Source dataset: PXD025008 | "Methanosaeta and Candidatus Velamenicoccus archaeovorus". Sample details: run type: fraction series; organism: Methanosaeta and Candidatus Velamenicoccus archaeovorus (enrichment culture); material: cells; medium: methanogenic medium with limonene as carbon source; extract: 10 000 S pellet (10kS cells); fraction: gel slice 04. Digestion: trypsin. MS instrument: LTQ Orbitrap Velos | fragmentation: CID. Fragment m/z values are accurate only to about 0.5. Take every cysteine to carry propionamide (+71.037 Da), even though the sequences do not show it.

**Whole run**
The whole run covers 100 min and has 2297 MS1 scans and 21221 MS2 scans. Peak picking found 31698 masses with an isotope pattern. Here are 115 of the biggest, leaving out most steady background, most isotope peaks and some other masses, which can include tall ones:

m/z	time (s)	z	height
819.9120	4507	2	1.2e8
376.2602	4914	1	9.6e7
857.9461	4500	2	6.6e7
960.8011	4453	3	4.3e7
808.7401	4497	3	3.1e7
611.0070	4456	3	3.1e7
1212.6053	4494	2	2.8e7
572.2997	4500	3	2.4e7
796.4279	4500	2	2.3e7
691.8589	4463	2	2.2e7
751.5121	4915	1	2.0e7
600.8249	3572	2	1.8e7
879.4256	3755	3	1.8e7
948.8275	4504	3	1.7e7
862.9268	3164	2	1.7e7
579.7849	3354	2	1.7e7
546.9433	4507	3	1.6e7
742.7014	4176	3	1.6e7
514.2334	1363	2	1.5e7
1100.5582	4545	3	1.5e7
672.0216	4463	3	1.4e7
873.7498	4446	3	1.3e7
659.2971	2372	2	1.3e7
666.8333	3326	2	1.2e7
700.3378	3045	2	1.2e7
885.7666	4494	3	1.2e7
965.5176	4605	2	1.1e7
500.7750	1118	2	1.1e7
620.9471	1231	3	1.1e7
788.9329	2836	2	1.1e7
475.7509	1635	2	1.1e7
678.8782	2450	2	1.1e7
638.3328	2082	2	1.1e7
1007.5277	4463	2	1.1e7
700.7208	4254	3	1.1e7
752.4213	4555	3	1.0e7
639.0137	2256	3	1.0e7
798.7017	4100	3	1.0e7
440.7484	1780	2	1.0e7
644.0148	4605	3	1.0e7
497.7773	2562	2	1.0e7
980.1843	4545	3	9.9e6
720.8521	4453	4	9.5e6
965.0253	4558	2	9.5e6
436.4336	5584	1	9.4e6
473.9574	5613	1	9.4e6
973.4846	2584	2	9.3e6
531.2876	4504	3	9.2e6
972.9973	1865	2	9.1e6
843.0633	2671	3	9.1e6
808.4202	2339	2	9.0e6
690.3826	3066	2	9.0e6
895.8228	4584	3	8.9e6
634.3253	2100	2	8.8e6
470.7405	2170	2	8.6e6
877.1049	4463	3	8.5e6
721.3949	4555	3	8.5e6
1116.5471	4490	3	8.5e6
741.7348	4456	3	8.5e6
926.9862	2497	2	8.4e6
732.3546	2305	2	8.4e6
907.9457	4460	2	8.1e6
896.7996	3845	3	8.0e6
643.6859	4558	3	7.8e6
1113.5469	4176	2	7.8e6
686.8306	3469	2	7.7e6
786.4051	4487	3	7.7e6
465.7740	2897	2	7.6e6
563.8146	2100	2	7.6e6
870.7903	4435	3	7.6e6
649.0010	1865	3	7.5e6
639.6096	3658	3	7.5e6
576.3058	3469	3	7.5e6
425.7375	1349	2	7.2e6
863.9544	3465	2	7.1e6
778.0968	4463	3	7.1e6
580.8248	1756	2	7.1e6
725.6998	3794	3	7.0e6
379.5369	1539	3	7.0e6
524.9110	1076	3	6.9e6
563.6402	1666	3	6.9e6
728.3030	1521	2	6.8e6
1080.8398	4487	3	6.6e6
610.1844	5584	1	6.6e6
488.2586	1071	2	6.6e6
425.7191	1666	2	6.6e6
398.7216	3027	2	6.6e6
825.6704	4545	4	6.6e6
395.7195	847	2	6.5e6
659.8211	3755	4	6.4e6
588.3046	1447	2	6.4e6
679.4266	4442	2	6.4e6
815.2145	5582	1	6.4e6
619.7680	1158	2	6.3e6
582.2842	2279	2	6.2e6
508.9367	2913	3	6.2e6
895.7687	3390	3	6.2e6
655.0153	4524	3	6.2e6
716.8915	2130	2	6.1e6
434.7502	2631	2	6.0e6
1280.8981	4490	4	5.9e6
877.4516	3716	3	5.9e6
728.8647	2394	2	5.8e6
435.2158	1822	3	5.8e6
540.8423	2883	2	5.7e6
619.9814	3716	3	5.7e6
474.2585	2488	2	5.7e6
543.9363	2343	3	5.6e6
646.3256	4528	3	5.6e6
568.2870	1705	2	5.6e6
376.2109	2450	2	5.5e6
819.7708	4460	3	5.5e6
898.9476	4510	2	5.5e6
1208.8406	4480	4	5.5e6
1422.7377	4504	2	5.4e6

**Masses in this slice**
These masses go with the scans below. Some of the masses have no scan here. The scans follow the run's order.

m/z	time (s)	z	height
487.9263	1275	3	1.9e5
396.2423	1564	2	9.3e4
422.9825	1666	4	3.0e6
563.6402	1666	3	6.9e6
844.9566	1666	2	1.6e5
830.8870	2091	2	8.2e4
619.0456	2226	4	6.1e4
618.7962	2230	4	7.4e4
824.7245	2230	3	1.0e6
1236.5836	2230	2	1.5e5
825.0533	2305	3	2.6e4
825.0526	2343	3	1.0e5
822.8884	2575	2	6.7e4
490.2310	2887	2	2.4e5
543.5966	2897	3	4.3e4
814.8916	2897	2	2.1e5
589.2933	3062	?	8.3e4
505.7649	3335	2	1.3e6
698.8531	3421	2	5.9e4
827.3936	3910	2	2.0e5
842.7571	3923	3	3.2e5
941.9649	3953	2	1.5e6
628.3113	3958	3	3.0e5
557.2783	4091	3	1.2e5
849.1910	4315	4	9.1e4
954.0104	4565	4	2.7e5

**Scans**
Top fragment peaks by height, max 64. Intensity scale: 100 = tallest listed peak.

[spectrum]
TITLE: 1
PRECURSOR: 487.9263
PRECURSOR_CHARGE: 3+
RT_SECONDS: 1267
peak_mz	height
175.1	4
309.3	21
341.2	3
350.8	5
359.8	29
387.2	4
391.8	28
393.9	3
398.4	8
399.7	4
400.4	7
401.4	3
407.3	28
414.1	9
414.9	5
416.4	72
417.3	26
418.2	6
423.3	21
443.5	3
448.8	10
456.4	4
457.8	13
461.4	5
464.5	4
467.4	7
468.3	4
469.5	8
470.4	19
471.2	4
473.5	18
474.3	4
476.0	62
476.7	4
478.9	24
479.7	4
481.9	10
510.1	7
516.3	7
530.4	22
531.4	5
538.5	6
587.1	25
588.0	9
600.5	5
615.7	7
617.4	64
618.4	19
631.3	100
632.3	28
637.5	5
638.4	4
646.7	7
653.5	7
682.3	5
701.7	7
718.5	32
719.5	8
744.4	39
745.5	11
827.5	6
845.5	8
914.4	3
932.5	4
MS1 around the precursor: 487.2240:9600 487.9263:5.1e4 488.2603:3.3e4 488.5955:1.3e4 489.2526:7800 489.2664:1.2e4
Marked peaks:
175.1,y1
417.3,y3
530.4,y4
617.4,y5
309.3,y5++
718.5,y6
359.8,y6++
416.4,y7++
538.5,y9++
653.5,y11++
387.2,b3
516.3,b4
631.3,b5
744.4,b6
845.5,b7
423.3,b7++
932.5,b8
407.3,y7-H2O++
914.4,b8-H2O
457.8,b8-H2O++
481.9,parent-H2O+++
418.2,y3 M+1
531.4,y4 M+1
618.4,y5 M+1
632.3,b5 M+1
719.5,y6 M+1
745.5,b6 M+1
Sequence: RETEDLTSLNKR (prob. 99%)

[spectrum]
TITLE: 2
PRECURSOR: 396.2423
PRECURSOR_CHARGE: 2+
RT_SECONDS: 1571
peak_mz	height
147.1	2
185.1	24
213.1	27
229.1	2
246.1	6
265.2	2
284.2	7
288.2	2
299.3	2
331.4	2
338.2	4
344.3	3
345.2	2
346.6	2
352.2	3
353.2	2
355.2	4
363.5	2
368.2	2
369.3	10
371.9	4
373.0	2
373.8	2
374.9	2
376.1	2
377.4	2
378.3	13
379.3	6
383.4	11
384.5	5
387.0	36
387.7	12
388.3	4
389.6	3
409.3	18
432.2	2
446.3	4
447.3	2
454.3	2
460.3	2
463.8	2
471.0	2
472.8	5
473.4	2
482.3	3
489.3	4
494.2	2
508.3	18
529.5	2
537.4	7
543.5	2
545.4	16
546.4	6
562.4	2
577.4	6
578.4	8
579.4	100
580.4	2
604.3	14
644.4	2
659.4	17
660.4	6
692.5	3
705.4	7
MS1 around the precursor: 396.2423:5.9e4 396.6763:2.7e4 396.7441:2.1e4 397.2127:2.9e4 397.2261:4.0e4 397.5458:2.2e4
Marked peaks:
338.2,y2
409.3,y3
508.3,y4
579.4,y5
692.5,y6
213.1,b2
284.2,b3
383.4,b4
454.3,b5
562.4,y5-NH3
185.1,a2
387.0,parent-H2O++
580.4,y5 M+1
Sequence: VLAVAYR (prob. 98%)

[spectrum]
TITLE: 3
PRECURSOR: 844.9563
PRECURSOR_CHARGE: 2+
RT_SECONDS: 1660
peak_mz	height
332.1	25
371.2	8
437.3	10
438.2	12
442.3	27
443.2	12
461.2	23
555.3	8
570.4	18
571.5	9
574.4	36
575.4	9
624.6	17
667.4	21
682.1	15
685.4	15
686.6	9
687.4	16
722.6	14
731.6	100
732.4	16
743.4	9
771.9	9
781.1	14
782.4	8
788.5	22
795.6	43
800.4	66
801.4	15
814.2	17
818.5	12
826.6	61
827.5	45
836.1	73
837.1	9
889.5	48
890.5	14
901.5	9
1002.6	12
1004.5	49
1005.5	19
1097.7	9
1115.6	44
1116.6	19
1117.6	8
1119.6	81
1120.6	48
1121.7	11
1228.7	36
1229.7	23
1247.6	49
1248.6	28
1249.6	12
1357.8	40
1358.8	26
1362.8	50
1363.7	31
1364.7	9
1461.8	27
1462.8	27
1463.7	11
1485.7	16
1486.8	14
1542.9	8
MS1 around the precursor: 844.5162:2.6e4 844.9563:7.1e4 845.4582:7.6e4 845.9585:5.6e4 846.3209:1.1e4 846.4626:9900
Marked peaks:
332.1,y4
461.2,y5
574.4,y6
687.4,y7
788.5,y8
889.5,y9
1004.5,y10
1119.6,y11
1247.6,y12
624.6,y12++
1362.8,y13
682.1,y13++
1461.8,y14
731.6,y14++
795.6,y15++
442.3,b4
570.4,b5
685.4,b6
800.4,b7
901.5,b8
1002.6,b9
1115.6,b10
1228.7,b11
1357.8,b12
1485.7,b14
743.4,b14++
1542.9,b15
771.9,b15++
667.4,b6-H2O
836.1,parent-H2O++
571.5,b5 M+1
575.4,y6 M+1
801.4,b7 M+1
890.5,y9 M+1
1005.5,y10 M+1
1116.6,b10 M+1
1120.6,y11 M+1
1248.6,y12 M+1
1358.8,b12 M+1
1363.7,y13 M+1
1462.8,y14 M+1
1486.8,b14 M+1
Sequence: VKVDKDDTTIIEGAGK (prob. 99%)

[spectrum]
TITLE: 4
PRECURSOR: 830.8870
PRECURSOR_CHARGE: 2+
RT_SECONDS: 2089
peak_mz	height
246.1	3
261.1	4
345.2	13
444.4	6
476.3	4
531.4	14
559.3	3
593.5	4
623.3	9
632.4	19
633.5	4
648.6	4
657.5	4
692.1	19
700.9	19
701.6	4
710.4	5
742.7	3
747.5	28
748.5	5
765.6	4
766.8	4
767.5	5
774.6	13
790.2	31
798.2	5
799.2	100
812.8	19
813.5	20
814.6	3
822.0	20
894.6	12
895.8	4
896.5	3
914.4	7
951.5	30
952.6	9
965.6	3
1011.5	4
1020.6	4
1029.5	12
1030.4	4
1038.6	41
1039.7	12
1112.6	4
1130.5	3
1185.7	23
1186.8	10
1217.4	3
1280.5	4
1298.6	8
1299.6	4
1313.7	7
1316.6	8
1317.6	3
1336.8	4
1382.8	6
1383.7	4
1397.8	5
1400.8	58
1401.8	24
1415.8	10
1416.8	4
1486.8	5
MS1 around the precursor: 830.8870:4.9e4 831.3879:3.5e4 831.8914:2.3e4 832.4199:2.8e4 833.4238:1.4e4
Marked peaks:
246.1,y2
345.2,y3
444.4,y4
531.4,y5
632.4,y6
747.5,y7
894.6,y8
951.5,y9
1038.6,y10
1185.7,y11
593.5,y11++
1313.7,y12
657.5,y12++
1400.8,y13
700.9,y13++
774.6,y14++
261.1,b2
623.3,b5
710.4,b6
767.5,b7
914.4,b8
1029.5,b9
1130.5,b10
1316.6,b12
1415.8,b13
1486.8,b14
1020.6,y10-H2O
1382.8,y13-H2O
692.1,y13-H2O++
896.5,b8-H2O
1011.5,b9-H2O
1112.6,b10-H2O
1298.6,b12-H2O
1397.8,b13-H2O
822.0,parent-H2O++
633.5,y6 M+1
748.5,y7 M+1
895.8,y8 M+1
952.6,y9 M+1
1030.4,b9 M+1
1039.7,y10 M+1
1186.8,y11 M+1
1317.6,b12 M+1
1401.8,y13 M+1
1416.8,b13 M+1
Sequence: IM(+15.99)SQM(+15.99)SGFDTSVVAR (prob. 99%)

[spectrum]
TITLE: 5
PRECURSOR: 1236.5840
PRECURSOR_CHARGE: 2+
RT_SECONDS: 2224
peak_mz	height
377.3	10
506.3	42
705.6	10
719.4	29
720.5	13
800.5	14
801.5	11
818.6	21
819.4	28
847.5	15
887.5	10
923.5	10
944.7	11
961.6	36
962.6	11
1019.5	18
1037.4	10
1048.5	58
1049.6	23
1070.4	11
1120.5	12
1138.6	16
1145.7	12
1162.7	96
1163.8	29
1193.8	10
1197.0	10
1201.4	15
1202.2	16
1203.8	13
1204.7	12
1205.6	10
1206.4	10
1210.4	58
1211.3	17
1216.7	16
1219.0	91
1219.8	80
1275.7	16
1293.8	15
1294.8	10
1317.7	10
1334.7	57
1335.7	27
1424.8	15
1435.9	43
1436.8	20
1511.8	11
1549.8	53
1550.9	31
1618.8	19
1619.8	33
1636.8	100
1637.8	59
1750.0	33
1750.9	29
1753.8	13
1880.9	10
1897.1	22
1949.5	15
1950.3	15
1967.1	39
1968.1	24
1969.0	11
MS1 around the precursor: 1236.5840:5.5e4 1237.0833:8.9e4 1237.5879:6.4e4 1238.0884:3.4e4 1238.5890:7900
Marked peaks:
377.3,y3
506.3,y4
719.4,y6
847.5,y7
961.6,y8
1048.5,y9
1162.7,y10
1334.7,y12
1435.9,y13
1549.8,y14
1636.8,y15
1750.0,y16
1897.1,y17
1968.1,y18
923.5,b9
1138.6,b11
1424.8,b14
1511.8,b15
1753.8,b17
1967.1,b19
1145.7,y10-NH3
1216.7,y11-NH3
1317.7,y12-NH3
1618.8,y15-H2O
1619.8,y15-NH3
705.6,b7-H2O
818.6,b8-H2O
1019.5,b10-H2O
1293.8,b13-NH3
720.5,y6 M+1
962.6,y8 M+1
1049.6,y9 M+1
1163.8,y10 M+1
1294.8,b13-NH3 M+1
1335.7,y12 M+1
1436.8,y13 M+1
1550.9,y14 M+1
1637.8,y15 M+1
1750.9,y16 M+1
1969.0,y18 M+1
Sequence: NTTTSAFLSNTTANSNQNVETTR (prob. 99%)

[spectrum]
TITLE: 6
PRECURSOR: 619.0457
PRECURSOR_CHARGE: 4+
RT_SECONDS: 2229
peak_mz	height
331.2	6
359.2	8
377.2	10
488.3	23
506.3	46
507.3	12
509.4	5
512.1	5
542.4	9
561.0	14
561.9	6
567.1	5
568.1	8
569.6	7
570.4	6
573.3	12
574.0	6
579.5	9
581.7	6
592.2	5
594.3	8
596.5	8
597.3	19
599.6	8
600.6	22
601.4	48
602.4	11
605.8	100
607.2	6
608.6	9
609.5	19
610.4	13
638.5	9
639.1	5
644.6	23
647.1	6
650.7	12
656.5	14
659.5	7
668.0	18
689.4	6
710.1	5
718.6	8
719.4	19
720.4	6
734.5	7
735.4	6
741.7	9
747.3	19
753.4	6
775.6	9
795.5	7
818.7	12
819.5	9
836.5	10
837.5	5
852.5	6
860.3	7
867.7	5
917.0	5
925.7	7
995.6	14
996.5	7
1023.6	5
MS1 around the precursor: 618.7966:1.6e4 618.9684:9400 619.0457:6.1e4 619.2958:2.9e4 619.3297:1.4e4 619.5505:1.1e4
Marked peaks:
377.2,y3
506.3,y4
719.4,y6
668.0,y12++
718.6,y13++
775.6,y14++
836.5,b8
561.0,b11-H2O++
747.3,b15-H2O++
488.3,b5-NH3 or y4-H2O
507.3,y4 M+1
720.4,y6 M+1
837.5,b8 M+1
Sequence: NTTTSAFLSNTTANSNQNVETTR with an M+1 precursor (prob. 85%)

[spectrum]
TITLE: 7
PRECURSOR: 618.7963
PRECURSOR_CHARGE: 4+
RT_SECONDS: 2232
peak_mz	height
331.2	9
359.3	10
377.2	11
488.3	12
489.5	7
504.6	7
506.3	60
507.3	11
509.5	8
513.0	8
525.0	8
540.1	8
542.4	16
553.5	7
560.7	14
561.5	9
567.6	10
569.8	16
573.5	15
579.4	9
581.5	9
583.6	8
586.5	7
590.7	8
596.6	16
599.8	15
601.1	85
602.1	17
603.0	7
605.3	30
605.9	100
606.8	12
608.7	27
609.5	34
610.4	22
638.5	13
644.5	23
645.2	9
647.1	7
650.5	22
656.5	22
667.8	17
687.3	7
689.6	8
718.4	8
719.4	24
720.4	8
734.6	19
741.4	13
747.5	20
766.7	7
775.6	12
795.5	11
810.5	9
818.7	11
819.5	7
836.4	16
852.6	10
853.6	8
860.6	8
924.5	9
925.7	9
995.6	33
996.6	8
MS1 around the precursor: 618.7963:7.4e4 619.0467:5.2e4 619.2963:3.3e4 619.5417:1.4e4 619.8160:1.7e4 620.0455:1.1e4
The same neutral mass as scan 5, at another charge and at about the same time. Shared peaks include that scan's y3, y4 and y6.
Marked peaks:
377.2,y3
506.3,y4
605.3,y5
719.4,y6
525.0,y9++
667.8,y12++
718.4,y13++
775.6,y14++
836.4,b8
569.8,b11++
359.3,y3-H2O
488.3,b5-NH3 or y4-H2O
507.3,y4 M+1
720.4,y6 M+1
Sequence: NTTTSAFLSNTTANSNQNVETTR (prob. 90%)

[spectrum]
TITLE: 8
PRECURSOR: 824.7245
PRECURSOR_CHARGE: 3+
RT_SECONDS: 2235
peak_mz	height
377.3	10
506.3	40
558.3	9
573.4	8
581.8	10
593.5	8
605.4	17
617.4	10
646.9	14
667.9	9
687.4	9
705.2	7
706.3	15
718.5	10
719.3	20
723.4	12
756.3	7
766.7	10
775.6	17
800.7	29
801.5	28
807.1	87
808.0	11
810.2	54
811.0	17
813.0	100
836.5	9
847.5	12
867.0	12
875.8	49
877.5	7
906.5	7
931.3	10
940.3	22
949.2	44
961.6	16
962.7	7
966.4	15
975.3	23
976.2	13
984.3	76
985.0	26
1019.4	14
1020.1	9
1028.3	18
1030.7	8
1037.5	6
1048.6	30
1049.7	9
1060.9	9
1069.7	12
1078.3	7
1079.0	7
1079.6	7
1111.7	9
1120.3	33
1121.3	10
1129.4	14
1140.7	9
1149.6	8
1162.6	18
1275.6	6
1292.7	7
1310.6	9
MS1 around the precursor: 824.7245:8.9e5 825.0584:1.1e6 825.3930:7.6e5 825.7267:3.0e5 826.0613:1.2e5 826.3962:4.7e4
Same neutral mass as scan 5, in a different charge state and at about the same time. Shared peaks include that scan's y3, y4, y6, y7, y8, y9 and y10.
Marked peaks:
377.3,y3
506.3,y4
605.4,y5
719.3,y6
847.5,y7
961.6,y8
1048.6,y9
1162.6,y10
581.8,y10++
617.4,y11++
667.9,y12++
718.5,y13++
775.6,y14++
875.8,y16++
949.2,y17++
1028.3,y19++
1079.0,y20++
1129.4,y21++
723.4,b7
836.5,b8
1037.5,b10
1310.6,b13
756.3,b15++
877.5,b17++
984.3,b19++
1149.6,b22++
810.2,y15-H2O++
1069.7,y20-H2O++
558.3,b6-H2O
906.5,b9-NH3
1292.7,b13-H2O
646.9,b13-H2O++
1140.7,b22-H2O++
962.7,y8 M+1
1049.7,y9 M+1
Sequence: NTTTSAFLSNTTANSNQNVETTR (prob. 99%)

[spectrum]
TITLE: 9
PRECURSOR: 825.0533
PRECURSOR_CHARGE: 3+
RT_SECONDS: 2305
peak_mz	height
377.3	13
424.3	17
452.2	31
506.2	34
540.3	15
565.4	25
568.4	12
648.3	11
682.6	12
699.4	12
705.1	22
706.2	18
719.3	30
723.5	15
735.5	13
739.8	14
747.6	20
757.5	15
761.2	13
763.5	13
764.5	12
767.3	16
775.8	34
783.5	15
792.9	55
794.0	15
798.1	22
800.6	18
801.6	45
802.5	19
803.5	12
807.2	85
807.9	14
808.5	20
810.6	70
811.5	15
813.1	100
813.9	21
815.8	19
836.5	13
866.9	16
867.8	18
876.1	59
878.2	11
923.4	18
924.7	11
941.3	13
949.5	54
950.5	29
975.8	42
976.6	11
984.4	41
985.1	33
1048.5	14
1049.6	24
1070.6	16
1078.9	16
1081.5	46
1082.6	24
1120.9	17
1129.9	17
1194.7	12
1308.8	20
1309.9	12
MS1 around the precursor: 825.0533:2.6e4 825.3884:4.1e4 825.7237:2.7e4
Marked peaks:
377.3,y3
506.2,y4
719.3,y6
424.3,y7++
1048.5,y9
775.8,y14++
876.1,y16++
949.5,y17++
1078.9,y20++
1129.9,y21++
723.5,b7
836.5,b8
923.4,b9
878.2,b17++
984.4,b19++
Sequence: NTTTSAFLSNTTAN(+0.98)SNQNVETTR (prob. 45%) or NTTTSAFLSNTTANSN(+0.98)QNVETTR (prob. 25%) or NTTTSAFLSN(+0.98)TTANSNQNVETTR (prob. 25%)

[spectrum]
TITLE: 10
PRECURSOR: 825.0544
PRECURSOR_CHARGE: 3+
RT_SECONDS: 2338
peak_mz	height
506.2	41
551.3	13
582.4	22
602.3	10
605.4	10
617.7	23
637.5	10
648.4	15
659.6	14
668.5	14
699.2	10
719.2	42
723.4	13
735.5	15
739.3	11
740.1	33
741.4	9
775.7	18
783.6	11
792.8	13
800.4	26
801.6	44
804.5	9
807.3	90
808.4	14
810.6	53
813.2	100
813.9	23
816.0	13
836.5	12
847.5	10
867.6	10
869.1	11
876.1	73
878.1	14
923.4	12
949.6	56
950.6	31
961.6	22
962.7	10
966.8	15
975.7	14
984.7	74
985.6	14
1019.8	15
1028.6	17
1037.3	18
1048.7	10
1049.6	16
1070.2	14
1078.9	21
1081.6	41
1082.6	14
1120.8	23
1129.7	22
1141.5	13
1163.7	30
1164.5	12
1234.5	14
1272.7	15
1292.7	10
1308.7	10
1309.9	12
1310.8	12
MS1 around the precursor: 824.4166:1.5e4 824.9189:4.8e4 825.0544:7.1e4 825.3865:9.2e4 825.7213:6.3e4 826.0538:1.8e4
Relative to scan 7, the neutral mass is about 0.99 Da heavier. Shared peaks include scan 7's b8, y4, y5 and y14++.
Marked peaks:
506.2,y4
605.4,y5
847.5,y7
1049.6,y9
1163.7,y10
582.4,y10++
1234.5,y11
668.5,y12++
775.7,y14++
876.1,y16++
949.6,y17++
1028.6,y19++
1078.9,y20++
1129.7,y21++
723.4,b7
836.5,b8
923.4,b9
1037.3,b10
1310.8,b13
813.9,b16++
878.1,b17++
984.7,b19++
869.1,b17-H2O++
719.2,y6 or y13++
1164.5,y10 M+1
Sequence: NTTTSAFLSNTTANSN(+0.98)QNVETTR (prob. 50%) or NTTTSAFLSNTTAN(+0.98)SNQNVETTR (prob. 40%)

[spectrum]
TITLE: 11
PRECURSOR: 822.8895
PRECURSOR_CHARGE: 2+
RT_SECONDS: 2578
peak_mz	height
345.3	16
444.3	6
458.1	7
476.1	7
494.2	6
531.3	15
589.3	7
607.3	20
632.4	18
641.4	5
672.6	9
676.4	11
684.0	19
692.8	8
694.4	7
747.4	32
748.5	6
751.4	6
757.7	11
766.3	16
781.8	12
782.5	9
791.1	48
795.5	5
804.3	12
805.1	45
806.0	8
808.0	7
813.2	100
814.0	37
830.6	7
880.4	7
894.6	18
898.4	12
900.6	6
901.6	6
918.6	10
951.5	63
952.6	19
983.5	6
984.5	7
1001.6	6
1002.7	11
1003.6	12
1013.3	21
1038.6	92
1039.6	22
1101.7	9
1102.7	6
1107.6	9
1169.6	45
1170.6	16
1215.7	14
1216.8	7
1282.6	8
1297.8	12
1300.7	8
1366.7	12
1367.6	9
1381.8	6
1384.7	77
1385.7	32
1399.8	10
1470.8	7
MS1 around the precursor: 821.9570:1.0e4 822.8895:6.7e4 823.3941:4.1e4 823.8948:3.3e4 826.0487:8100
Against scan 4, the neutral mass is about 15.99 Da lighter. Recurring here: that scan's y3, y4, y5, y6, y7, y8, y9 and y10. Shifted by that mass: that scan's b5 to 607.3, b6 to 694.4, b7 to 751.4, b8 to 898.4, b9 to 1013.3.
Marked peaks:
345.3,y3
444.3,y4
531.3,y5
632.4,y6
747.4,y7
894.6,y8
951.5,y9
1038.6,y10
1169.6,y11
1297.8,y12
1384.7,y13
766.3,y14++
607.3,b5
694.4,b6
751.4,b7
898.4,b8
1013.3,b9
1300.7,b12
1399.8,b13
1470.8,b14
1366.7,y13-H2O
684.0,y13-H2O++
458.1,b4-H2O
589.3,b5-H2O
676.4,b6-H2O
880.4,b8-H2O
1282.6,b12-H2O
1381.8,b13-H2O
748.5,y7 M+1
952.6,y9 M+1
1039.6,y10 M+1
1170.6,y11 M+1
1385.7,y13 M+1
Sequence: IM(+15.99)SQMSGFDTSVVAR (prob. 99%)

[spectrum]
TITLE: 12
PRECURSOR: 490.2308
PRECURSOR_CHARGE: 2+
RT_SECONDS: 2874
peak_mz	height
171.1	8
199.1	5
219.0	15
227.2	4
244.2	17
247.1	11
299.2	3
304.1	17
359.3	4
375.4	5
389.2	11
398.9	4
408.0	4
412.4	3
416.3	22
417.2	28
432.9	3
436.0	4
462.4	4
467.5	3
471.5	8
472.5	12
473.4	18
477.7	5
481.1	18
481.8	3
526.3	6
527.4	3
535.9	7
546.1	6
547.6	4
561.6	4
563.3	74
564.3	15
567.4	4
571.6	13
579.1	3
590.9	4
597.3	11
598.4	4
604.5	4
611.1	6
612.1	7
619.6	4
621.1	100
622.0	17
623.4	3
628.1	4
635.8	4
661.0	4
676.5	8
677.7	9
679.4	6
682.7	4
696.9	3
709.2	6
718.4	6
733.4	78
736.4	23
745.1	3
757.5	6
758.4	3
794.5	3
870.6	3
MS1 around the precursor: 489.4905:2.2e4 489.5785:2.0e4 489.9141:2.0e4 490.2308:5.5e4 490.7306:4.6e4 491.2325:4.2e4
Marked peaks:
244.2,y2
359.3,y3
416.3,y4
563.3,y5
676.5,y6
733.4,y7
247.1,b2
304.1,b3
417.2,b4
564.3,b5
621.1,b6
736.4,b7
227.2,y2-NH3
219.0,a2
389.2,a4
481.1,parent-H2O++
622.0,b6 M+1
Sequence: DMGLFGDPK (prob. 99%)

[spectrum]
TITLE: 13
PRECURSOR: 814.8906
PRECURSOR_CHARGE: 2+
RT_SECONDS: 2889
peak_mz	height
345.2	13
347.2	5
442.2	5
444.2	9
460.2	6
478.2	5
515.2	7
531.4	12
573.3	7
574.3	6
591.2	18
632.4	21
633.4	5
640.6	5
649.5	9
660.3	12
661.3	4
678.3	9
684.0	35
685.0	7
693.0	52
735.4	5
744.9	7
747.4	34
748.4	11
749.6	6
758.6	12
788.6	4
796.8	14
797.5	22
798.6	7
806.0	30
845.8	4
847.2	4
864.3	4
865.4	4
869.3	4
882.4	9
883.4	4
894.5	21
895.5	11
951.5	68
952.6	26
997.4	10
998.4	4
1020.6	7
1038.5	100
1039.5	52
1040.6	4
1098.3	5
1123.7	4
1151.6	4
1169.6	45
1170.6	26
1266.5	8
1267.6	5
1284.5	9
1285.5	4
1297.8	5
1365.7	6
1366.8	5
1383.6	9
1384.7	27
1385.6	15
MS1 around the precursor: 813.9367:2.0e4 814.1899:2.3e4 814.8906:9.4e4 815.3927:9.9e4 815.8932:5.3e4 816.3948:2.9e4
Compared with scan 11, this peptide measures about 16.00 Da lighter. Recurring here: that scan's y6, y7, y8, y9, y10, y11, y12 and y13. Moved by the same mass: that scan's b5 to 591.2, b6 to 678.3, b7 to 735.4, b8 to 882.4, b9 to 997.4.
Marked peaks:
345.2,y3
444.2,y4
531.4,y5
632.4,y6
747.4,y7
894.5,y8
951.5,y9
1038.5,y10
1169.6,y11
1297.8,y12
649.5,y12++
1384.7,y13
693.0,y13++
758.6,y14++
460.2,b4
591.2,b5
678.3,b6
735.4,b7
882.4,b8
997.4,b9
1098.3,b10
1284.5,b12
1383.6,b13
1020.6,y10-H2O
1151.6,y11-H2O
684.0,y13-H2O++
442.2,b4-H2O
573.3,b5-H2O
660.3,b6-H2O
864.3,b8-H2O
1266.5,b12-H2O
1365.7,b13-H2O
806.0,parent-H2O++
633.4,y6 M+1
748.4,y7 M+1
883.4,b8 M+1
895.5,y8 M+1
952.6,y9 M+1
998.4,b9 M+1
1039.5,y10 M+1
1170.6,y11 M+1
1285.5,b12 M+1
1366.8,b13-H2O M+1
1385.6,y13 M+1
Sequence: IMSQMSGFDTSVVAR (prob. 99%)

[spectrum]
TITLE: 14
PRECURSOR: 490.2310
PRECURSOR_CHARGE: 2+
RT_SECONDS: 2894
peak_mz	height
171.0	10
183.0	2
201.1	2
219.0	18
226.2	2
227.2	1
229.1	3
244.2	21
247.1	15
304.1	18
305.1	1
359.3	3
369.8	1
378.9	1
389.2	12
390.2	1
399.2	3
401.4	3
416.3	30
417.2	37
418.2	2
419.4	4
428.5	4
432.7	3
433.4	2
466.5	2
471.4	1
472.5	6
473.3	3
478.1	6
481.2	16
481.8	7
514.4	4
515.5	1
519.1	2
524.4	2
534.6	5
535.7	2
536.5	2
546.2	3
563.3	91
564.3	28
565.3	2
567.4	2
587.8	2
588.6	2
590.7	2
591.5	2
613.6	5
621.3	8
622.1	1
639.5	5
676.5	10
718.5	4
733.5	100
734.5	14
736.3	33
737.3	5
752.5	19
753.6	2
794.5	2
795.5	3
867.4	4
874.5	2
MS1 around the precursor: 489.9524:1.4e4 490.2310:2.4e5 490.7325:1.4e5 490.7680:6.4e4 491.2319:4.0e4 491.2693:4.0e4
Same precursor as scan 12 and at about the same time. Recurring here: that scan's b6, b7, y2, y3, y4, y5, y6 and y7.
Marked peaks:
244.2,y2
359.3,y3
416.3,y4
563.3,y5
676.5,y6
733.5,y7
432.7,y8++
247.1,b2
304.1,b3
417.2,b4
564.3,b5
621.3,b6
736.3,b7
229.1,b2-H2O
219.0,a2
389.2,a4
481.2,parent-H2O++
418.2,b4 M+1
565.3,b5 M+1
734.5,y7 M+1
737.3,b7 M+1
Sequence: DMGLFGDPK (prob. 99%)

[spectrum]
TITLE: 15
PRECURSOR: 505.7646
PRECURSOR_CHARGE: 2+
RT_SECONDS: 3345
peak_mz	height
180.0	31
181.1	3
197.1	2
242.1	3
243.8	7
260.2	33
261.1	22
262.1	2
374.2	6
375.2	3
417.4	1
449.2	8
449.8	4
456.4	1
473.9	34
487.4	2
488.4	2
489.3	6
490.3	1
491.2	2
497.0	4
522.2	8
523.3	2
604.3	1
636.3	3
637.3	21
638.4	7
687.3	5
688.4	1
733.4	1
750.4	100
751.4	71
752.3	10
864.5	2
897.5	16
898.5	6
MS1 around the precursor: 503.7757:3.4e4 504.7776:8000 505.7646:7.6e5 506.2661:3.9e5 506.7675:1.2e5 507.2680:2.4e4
Marked peaks:
260.2,y2
864.5,b7
242.1,y2-H2O
374.2,b3-H2O
733.4,b6-H2O
497.0,parent-H2O++
Sequence: DYLMDLLK (prob. 60%)

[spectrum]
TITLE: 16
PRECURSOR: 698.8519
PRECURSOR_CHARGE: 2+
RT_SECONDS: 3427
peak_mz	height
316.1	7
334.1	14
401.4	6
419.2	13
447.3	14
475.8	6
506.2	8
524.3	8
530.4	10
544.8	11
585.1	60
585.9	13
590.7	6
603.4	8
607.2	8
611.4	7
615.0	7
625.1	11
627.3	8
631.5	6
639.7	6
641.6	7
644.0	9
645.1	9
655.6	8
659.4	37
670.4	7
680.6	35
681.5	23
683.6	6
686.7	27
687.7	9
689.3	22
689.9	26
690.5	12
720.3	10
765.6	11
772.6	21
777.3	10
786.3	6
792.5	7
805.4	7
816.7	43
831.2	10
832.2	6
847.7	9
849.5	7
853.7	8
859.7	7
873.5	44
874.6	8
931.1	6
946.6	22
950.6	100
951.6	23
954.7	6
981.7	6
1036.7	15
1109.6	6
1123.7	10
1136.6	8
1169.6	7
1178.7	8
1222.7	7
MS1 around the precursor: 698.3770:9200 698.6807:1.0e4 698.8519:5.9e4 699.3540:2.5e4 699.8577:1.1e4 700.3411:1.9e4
Marked peaks:
401.4,y3
530.4,y4
659.4,y5
772.6,y6
873.5,y7
1036.7,y8
1123.7,y9
655.6,y11++
524.3,b5
1109.6,b10
1222.7,b11
506.2,b5-H2O
607.2,b6-H2O
720.3,b7-H2O
849.5,b8-H2O
689.9,parent-H2O++
874.6,y7 M+1
Sequence: SGESYTIEELIR (prob. 99%)

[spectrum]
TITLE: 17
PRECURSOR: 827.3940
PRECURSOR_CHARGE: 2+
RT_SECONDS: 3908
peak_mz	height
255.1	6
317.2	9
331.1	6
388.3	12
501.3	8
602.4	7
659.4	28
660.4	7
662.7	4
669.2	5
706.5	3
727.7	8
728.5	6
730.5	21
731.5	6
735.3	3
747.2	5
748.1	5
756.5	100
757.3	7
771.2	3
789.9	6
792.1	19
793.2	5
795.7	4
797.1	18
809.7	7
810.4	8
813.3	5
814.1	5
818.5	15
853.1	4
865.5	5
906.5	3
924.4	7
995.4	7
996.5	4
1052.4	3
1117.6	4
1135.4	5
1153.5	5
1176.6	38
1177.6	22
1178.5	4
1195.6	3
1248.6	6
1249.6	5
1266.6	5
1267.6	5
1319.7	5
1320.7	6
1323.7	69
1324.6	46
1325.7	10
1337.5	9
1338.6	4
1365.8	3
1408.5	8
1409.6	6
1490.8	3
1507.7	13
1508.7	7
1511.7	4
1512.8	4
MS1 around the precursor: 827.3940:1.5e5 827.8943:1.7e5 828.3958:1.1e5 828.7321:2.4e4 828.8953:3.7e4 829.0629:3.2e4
Marked peaks: no assignments
Sequence: no reliable match

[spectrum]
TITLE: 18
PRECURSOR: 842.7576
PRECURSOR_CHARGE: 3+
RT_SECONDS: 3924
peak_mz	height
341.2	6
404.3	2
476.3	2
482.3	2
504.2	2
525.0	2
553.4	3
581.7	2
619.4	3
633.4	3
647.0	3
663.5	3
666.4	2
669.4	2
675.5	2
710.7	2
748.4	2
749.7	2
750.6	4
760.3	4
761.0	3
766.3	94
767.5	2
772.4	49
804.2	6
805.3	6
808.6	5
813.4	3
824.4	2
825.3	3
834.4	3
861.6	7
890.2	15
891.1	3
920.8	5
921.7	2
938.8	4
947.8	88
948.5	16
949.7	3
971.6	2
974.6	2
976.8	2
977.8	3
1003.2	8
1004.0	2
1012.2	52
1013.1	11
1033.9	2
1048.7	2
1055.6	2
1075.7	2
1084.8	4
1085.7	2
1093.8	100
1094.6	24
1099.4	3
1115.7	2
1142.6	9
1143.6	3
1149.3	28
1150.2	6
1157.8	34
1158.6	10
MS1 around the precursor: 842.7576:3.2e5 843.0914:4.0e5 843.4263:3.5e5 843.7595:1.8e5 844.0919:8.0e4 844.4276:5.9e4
Marked peaks:
619.4,y5
834.4,y7
647.0,y11++
861.6,y14++
890.2,y15++
947.8,y16++
1012.2,y17++
1093.8,y18++
1157.8,y19++
772.4,y19+++
633.4,b5
1003.2,b17++ or y17-H2O++
Sequence: LVQYEN(+0.98)GDWQMLVDSKPYVIK (prob. 98%)

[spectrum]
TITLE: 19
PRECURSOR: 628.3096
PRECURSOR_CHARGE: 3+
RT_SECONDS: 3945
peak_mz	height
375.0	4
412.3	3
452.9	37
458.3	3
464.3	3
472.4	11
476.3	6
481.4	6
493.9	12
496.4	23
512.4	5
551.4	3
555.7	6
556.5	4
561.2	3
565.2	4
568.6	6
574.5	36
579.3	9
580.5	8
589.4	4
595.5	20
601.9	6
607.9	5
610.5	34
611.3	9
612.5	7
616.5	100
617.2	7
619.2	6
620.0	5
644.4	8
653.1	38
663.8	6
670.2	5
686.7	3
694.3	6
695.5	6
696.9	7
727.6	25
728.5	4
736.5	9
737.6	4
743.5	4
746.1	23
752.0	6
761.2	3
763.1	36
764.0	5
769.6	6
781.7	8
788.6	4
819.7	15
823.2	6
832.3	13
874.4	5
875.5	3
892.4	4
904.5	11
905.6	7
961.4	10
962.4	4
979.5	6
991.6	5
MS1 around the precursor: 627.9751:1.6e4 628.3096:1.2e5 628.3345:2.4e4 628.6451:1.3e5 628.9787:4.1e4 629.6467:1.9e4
Marked peaks:
476.3,y4
589.4,y5
736.5,y6
904.5,y8
452.9,y8++
991.6,y9
496.4,y9++
595.5,y11++
653.1,y12++
746.1,y13++
781.7,y14++
832.3,y15++
579.3,b5
694.3,b6
892.4,b8
979.5,b9
574.5,b11++
458.3,y4-H2O
961.4,b9-H2O
737.6,y6 M+1
905.6,y8 M+1
962.4,b9-H2O M+1
Sequence: GYTAWDPTSPAFIIESK (prob. 99%)

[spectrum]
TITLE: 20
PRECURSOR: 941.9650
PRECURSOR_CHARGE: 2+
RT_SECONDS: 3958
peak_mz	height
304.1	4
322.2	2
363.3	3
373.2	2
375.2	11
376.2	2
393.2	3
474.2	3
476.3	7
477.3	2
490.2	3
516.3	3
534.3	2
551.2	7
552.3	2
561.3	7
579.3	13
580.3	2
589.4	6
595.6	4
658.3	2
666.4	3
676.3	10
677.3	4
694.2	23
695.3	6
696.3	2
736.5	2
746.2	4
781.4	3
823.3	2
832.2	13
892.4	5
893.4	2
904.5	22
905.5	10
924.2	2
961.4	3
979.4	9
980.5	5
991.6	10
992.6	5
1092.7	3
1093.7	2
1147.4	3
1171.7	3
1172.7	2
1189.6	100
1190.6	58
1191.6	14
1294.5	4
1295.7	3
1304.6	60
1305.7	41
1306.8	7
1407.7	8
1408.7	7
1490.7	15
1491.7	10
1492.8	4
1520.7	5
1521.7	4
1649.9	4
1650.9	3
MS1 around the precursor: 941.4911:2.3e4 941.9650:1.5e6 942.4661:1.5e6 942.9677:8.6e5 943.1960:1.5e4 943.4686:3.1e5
The same neutral mass as scan 19, at another charge and at about the same time. Recurring here: that scan's b9, y4, y5, y6, y8, y9, y14++ and y15++.
Marked peaks:
363.3,y3
476.3,y4
589.4,y5
736.5,y6
904.5,y8
991.6,y9
1092.7,y10
1189.6,y11
1304.6,y12
1490.7,y13
781.4,y14++
832.2,y15++
322.2,b3
393.2,b4
579.3,b5
694.2,b6
892.4,b8
979.4,b9
1147.4,b11
1294.5,b12
1407.7,b13
1520.7,b14
1649.9,b15
1171.7,y11-H2O
304.1,b3-H2O
375.2,b4-H2O
561.3,b5-H2O
676.3,b6-H2O
961.4,b9-H2O
551.2,a5
666.4,a6
477.3,y4 M+1
580.3,b5 M+1
695.3,b6 M+1
893.4,b8 M+1
905.5,y8 M+1
980.5,b9 M+1
992.6,y9 M+1
1093.7,y10 M+1
1190.6,y11 M+1
1295.7,b12 M+1
1305.7,y12 M+1
1408.7,b13 M+1
1491.7,y13 M+1
1521.7,b14 M+1
1650.9,b15 M+1
Sequence: GYTAWDPTSPAFIIESK (prob. 99%)

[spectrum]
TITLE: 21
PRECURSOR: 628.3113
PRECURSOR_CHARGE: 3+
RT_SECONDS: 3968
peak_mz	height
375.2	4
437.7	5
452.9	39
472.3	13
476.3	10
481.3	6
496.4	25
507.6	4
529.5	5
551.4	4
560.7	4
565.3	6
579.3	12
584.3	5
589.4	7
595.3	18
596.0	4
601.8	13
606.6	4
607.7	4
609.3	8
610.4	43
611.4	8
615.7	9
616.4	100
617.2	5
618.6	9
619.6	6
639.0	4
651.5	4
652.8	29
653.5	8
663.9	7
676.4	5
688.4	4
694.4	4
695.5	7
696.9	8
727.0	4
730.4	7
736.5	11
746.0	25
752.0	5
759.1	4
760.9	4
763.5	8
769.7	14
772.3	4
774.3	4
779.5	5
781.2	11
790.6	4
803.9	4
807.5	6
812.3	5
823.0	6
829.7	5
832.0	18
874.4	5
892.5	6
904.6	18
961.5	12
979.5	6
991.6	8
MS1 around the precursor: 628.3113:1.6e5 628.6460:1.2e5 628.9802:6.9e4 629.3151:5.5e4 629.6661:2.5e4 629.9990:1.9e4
Same neutral mass as scan 20, at another charge and at about the same time. Recurring here: scan 20's b8, b9, y4, y5, y6, y8, y9 and y15++.
Marked peaks:
476.3,y4
589.4,y5
736.5,y6
807.5,y7
904.6,y8
452.9,y8++
991.6,y9
496.4,y9++
595.3,y11++
652.8,y12++
746.0,y13++
832.0,y15++
579.3,b5
694.4,b6
892.5,b8
979.5,b9
375.2,b4-H2O
676.4,b6-H2O
Sequence: GYTAWDPTSPAFIIESK (prob. 99%)

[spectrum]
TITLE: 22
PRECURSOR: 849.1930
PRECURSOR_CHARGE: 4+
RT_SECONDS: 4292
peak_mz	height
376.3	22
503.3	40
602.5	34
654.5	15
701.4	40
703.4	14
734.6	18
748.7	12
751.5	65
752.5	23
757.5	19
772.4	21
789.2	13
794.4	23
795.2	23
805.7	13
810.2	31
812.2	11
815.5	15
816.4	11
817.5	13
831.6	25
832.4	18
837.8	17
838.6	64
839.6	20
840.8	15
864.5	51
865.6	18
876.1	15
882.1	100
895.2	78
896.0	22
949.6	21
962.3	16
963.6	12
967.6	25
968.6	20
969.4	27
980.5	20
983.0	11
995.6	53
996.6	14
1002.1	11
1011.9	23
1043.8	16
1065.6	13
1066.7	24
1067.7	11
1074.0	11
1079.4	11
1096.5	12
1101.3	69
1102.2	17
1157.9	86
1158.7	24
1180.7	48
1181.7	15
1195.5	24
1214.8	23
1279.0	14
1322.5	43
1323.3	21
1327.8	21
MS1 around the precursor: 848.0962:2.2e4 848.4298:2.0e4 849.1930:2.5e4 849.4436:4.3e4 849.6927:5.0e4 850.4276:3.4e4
Marked peaks:
654.5,y6
751.5,y7
376.3,y7++
838.6,y8
789.2,b13++
895.2,b15++
1043.8,b18++
1101.3,b19++
1157.9,b20++
772.4,b20+++
810.2,b21+++
1279.0,b22++
1322.5,b23++
882.1,b23+++
734.6,y7-NH3 or b19+++
949.6,b8-H2O or y9-H2O
967.6,y9 or b8
752.5,y7 M+1
839.6,y8 M+1
Sequence: DKEPIREVSDEDYVLPSIDLLESPPPVSVR (prob. 90%)

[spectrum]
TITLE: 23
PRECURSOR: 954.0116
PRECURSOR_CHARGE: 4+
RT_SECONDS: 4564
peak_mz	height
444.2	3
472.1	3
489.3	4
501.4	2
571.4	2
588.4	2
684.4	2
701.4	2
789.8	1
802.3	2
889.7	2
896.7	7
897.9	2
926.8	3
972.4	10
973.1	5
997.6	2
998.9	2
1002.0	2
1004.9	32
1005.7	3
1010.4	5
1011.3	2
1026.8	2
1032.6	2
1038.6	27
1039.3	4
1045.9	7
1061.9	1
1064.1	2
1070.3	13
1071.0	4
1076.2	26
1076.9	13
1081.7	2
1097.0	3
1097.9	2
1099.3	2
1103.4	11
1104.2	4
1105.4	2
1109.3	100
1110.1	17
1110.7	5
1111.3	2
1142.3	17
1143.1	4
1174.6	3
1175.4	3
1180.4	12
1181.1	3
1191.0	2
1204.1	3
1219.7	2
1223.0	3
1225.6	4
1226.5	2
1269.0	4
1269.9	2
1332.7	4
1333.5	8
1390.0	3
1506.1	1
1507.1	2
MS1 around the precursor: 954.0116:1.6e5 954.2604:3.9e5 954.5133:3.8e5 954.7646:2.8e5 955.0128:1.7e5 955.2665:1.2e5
Marked peaks:
896.7,y17++
1010.4,y19++
1045.9,y20++
1110.1,y21++
1269.0,y24++
1332.7,y26++
972.4,y28+++
1004.9,y29+++
1038.6,y30+++
1076.2,y31+++
1142.3,y33+++
1180.4,y34+++
489.3,b5
701.4,b7
472.1,b5-NH3
1070.3,y31-H2O+++ or y31-NH3+++
1103.4,y32-H2O+++ or y32-NH3+++
1109.3,y32+++ or b22-H2O++
Sequence: FGANVVLTPHLGASTEEAQVNVAIEIAHQISDALLGK (prob. 99%)

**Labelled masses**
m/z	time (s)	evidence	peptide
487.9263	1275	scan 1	RETEDLTSLNKR
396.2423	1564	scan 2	VLAVAYR
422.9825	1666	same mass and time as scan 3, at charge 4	VKVDKDDTTIIEGAGK
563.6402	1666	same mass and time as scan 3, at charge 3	VKVDKDDTTIIEGAGK
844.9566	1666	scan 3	VKVDKDDTTIIEGAGK
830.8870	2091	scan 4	IM(+15.99)SQM(+15.99)SGFDTSVVAR
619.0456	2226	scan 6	NTTTSAFLSNTTANSNQNVETTR with an M+1 precursor
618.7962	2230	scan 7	NTTTSAFLSNTTANSNQNVETTR
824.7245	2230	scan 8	NTTTSAFLSNTTANSNQNVETTR
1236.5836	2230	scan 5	NTTTSAFLSNTTANSNQNVETTR
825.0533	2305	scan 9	NTTTSAFLSNTTAN(+0.98)SNQNVETTR (site uncertain)
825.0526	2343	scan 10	NTTTSAFLSNTTANSN(+0.98)QNVETTR (site uncertain)
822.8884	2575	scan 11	IM(+15.99)SQMSGFDTSVVAR
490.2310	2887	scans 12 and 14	DMGLFGDPK
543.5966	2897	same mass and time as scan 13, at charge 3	IMSQMSGFDTSVVAR
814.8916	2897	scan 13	IMSQMSGFDTSVVAR
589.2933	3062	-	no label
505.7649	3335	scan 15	DYLMDLLK (uncertain)
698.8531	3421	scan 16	SGESYTIEELIR
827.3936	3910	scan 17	no label
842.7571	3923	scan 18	LVQYEN(+0.98)GDWQMLVDSKPYVIK
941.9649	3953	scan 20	GYTAWDPTSPAFIIESK
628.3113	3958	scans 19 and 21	GYTAWDPTSPAFIIESK
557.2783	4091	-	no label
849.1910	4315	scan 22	DKEPIREVSDEDYVLPSIDLLESPPPVSVR
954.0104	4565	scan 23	FGANVVLTPHLGASTEEAQVNVAIEIAHQISDALLGK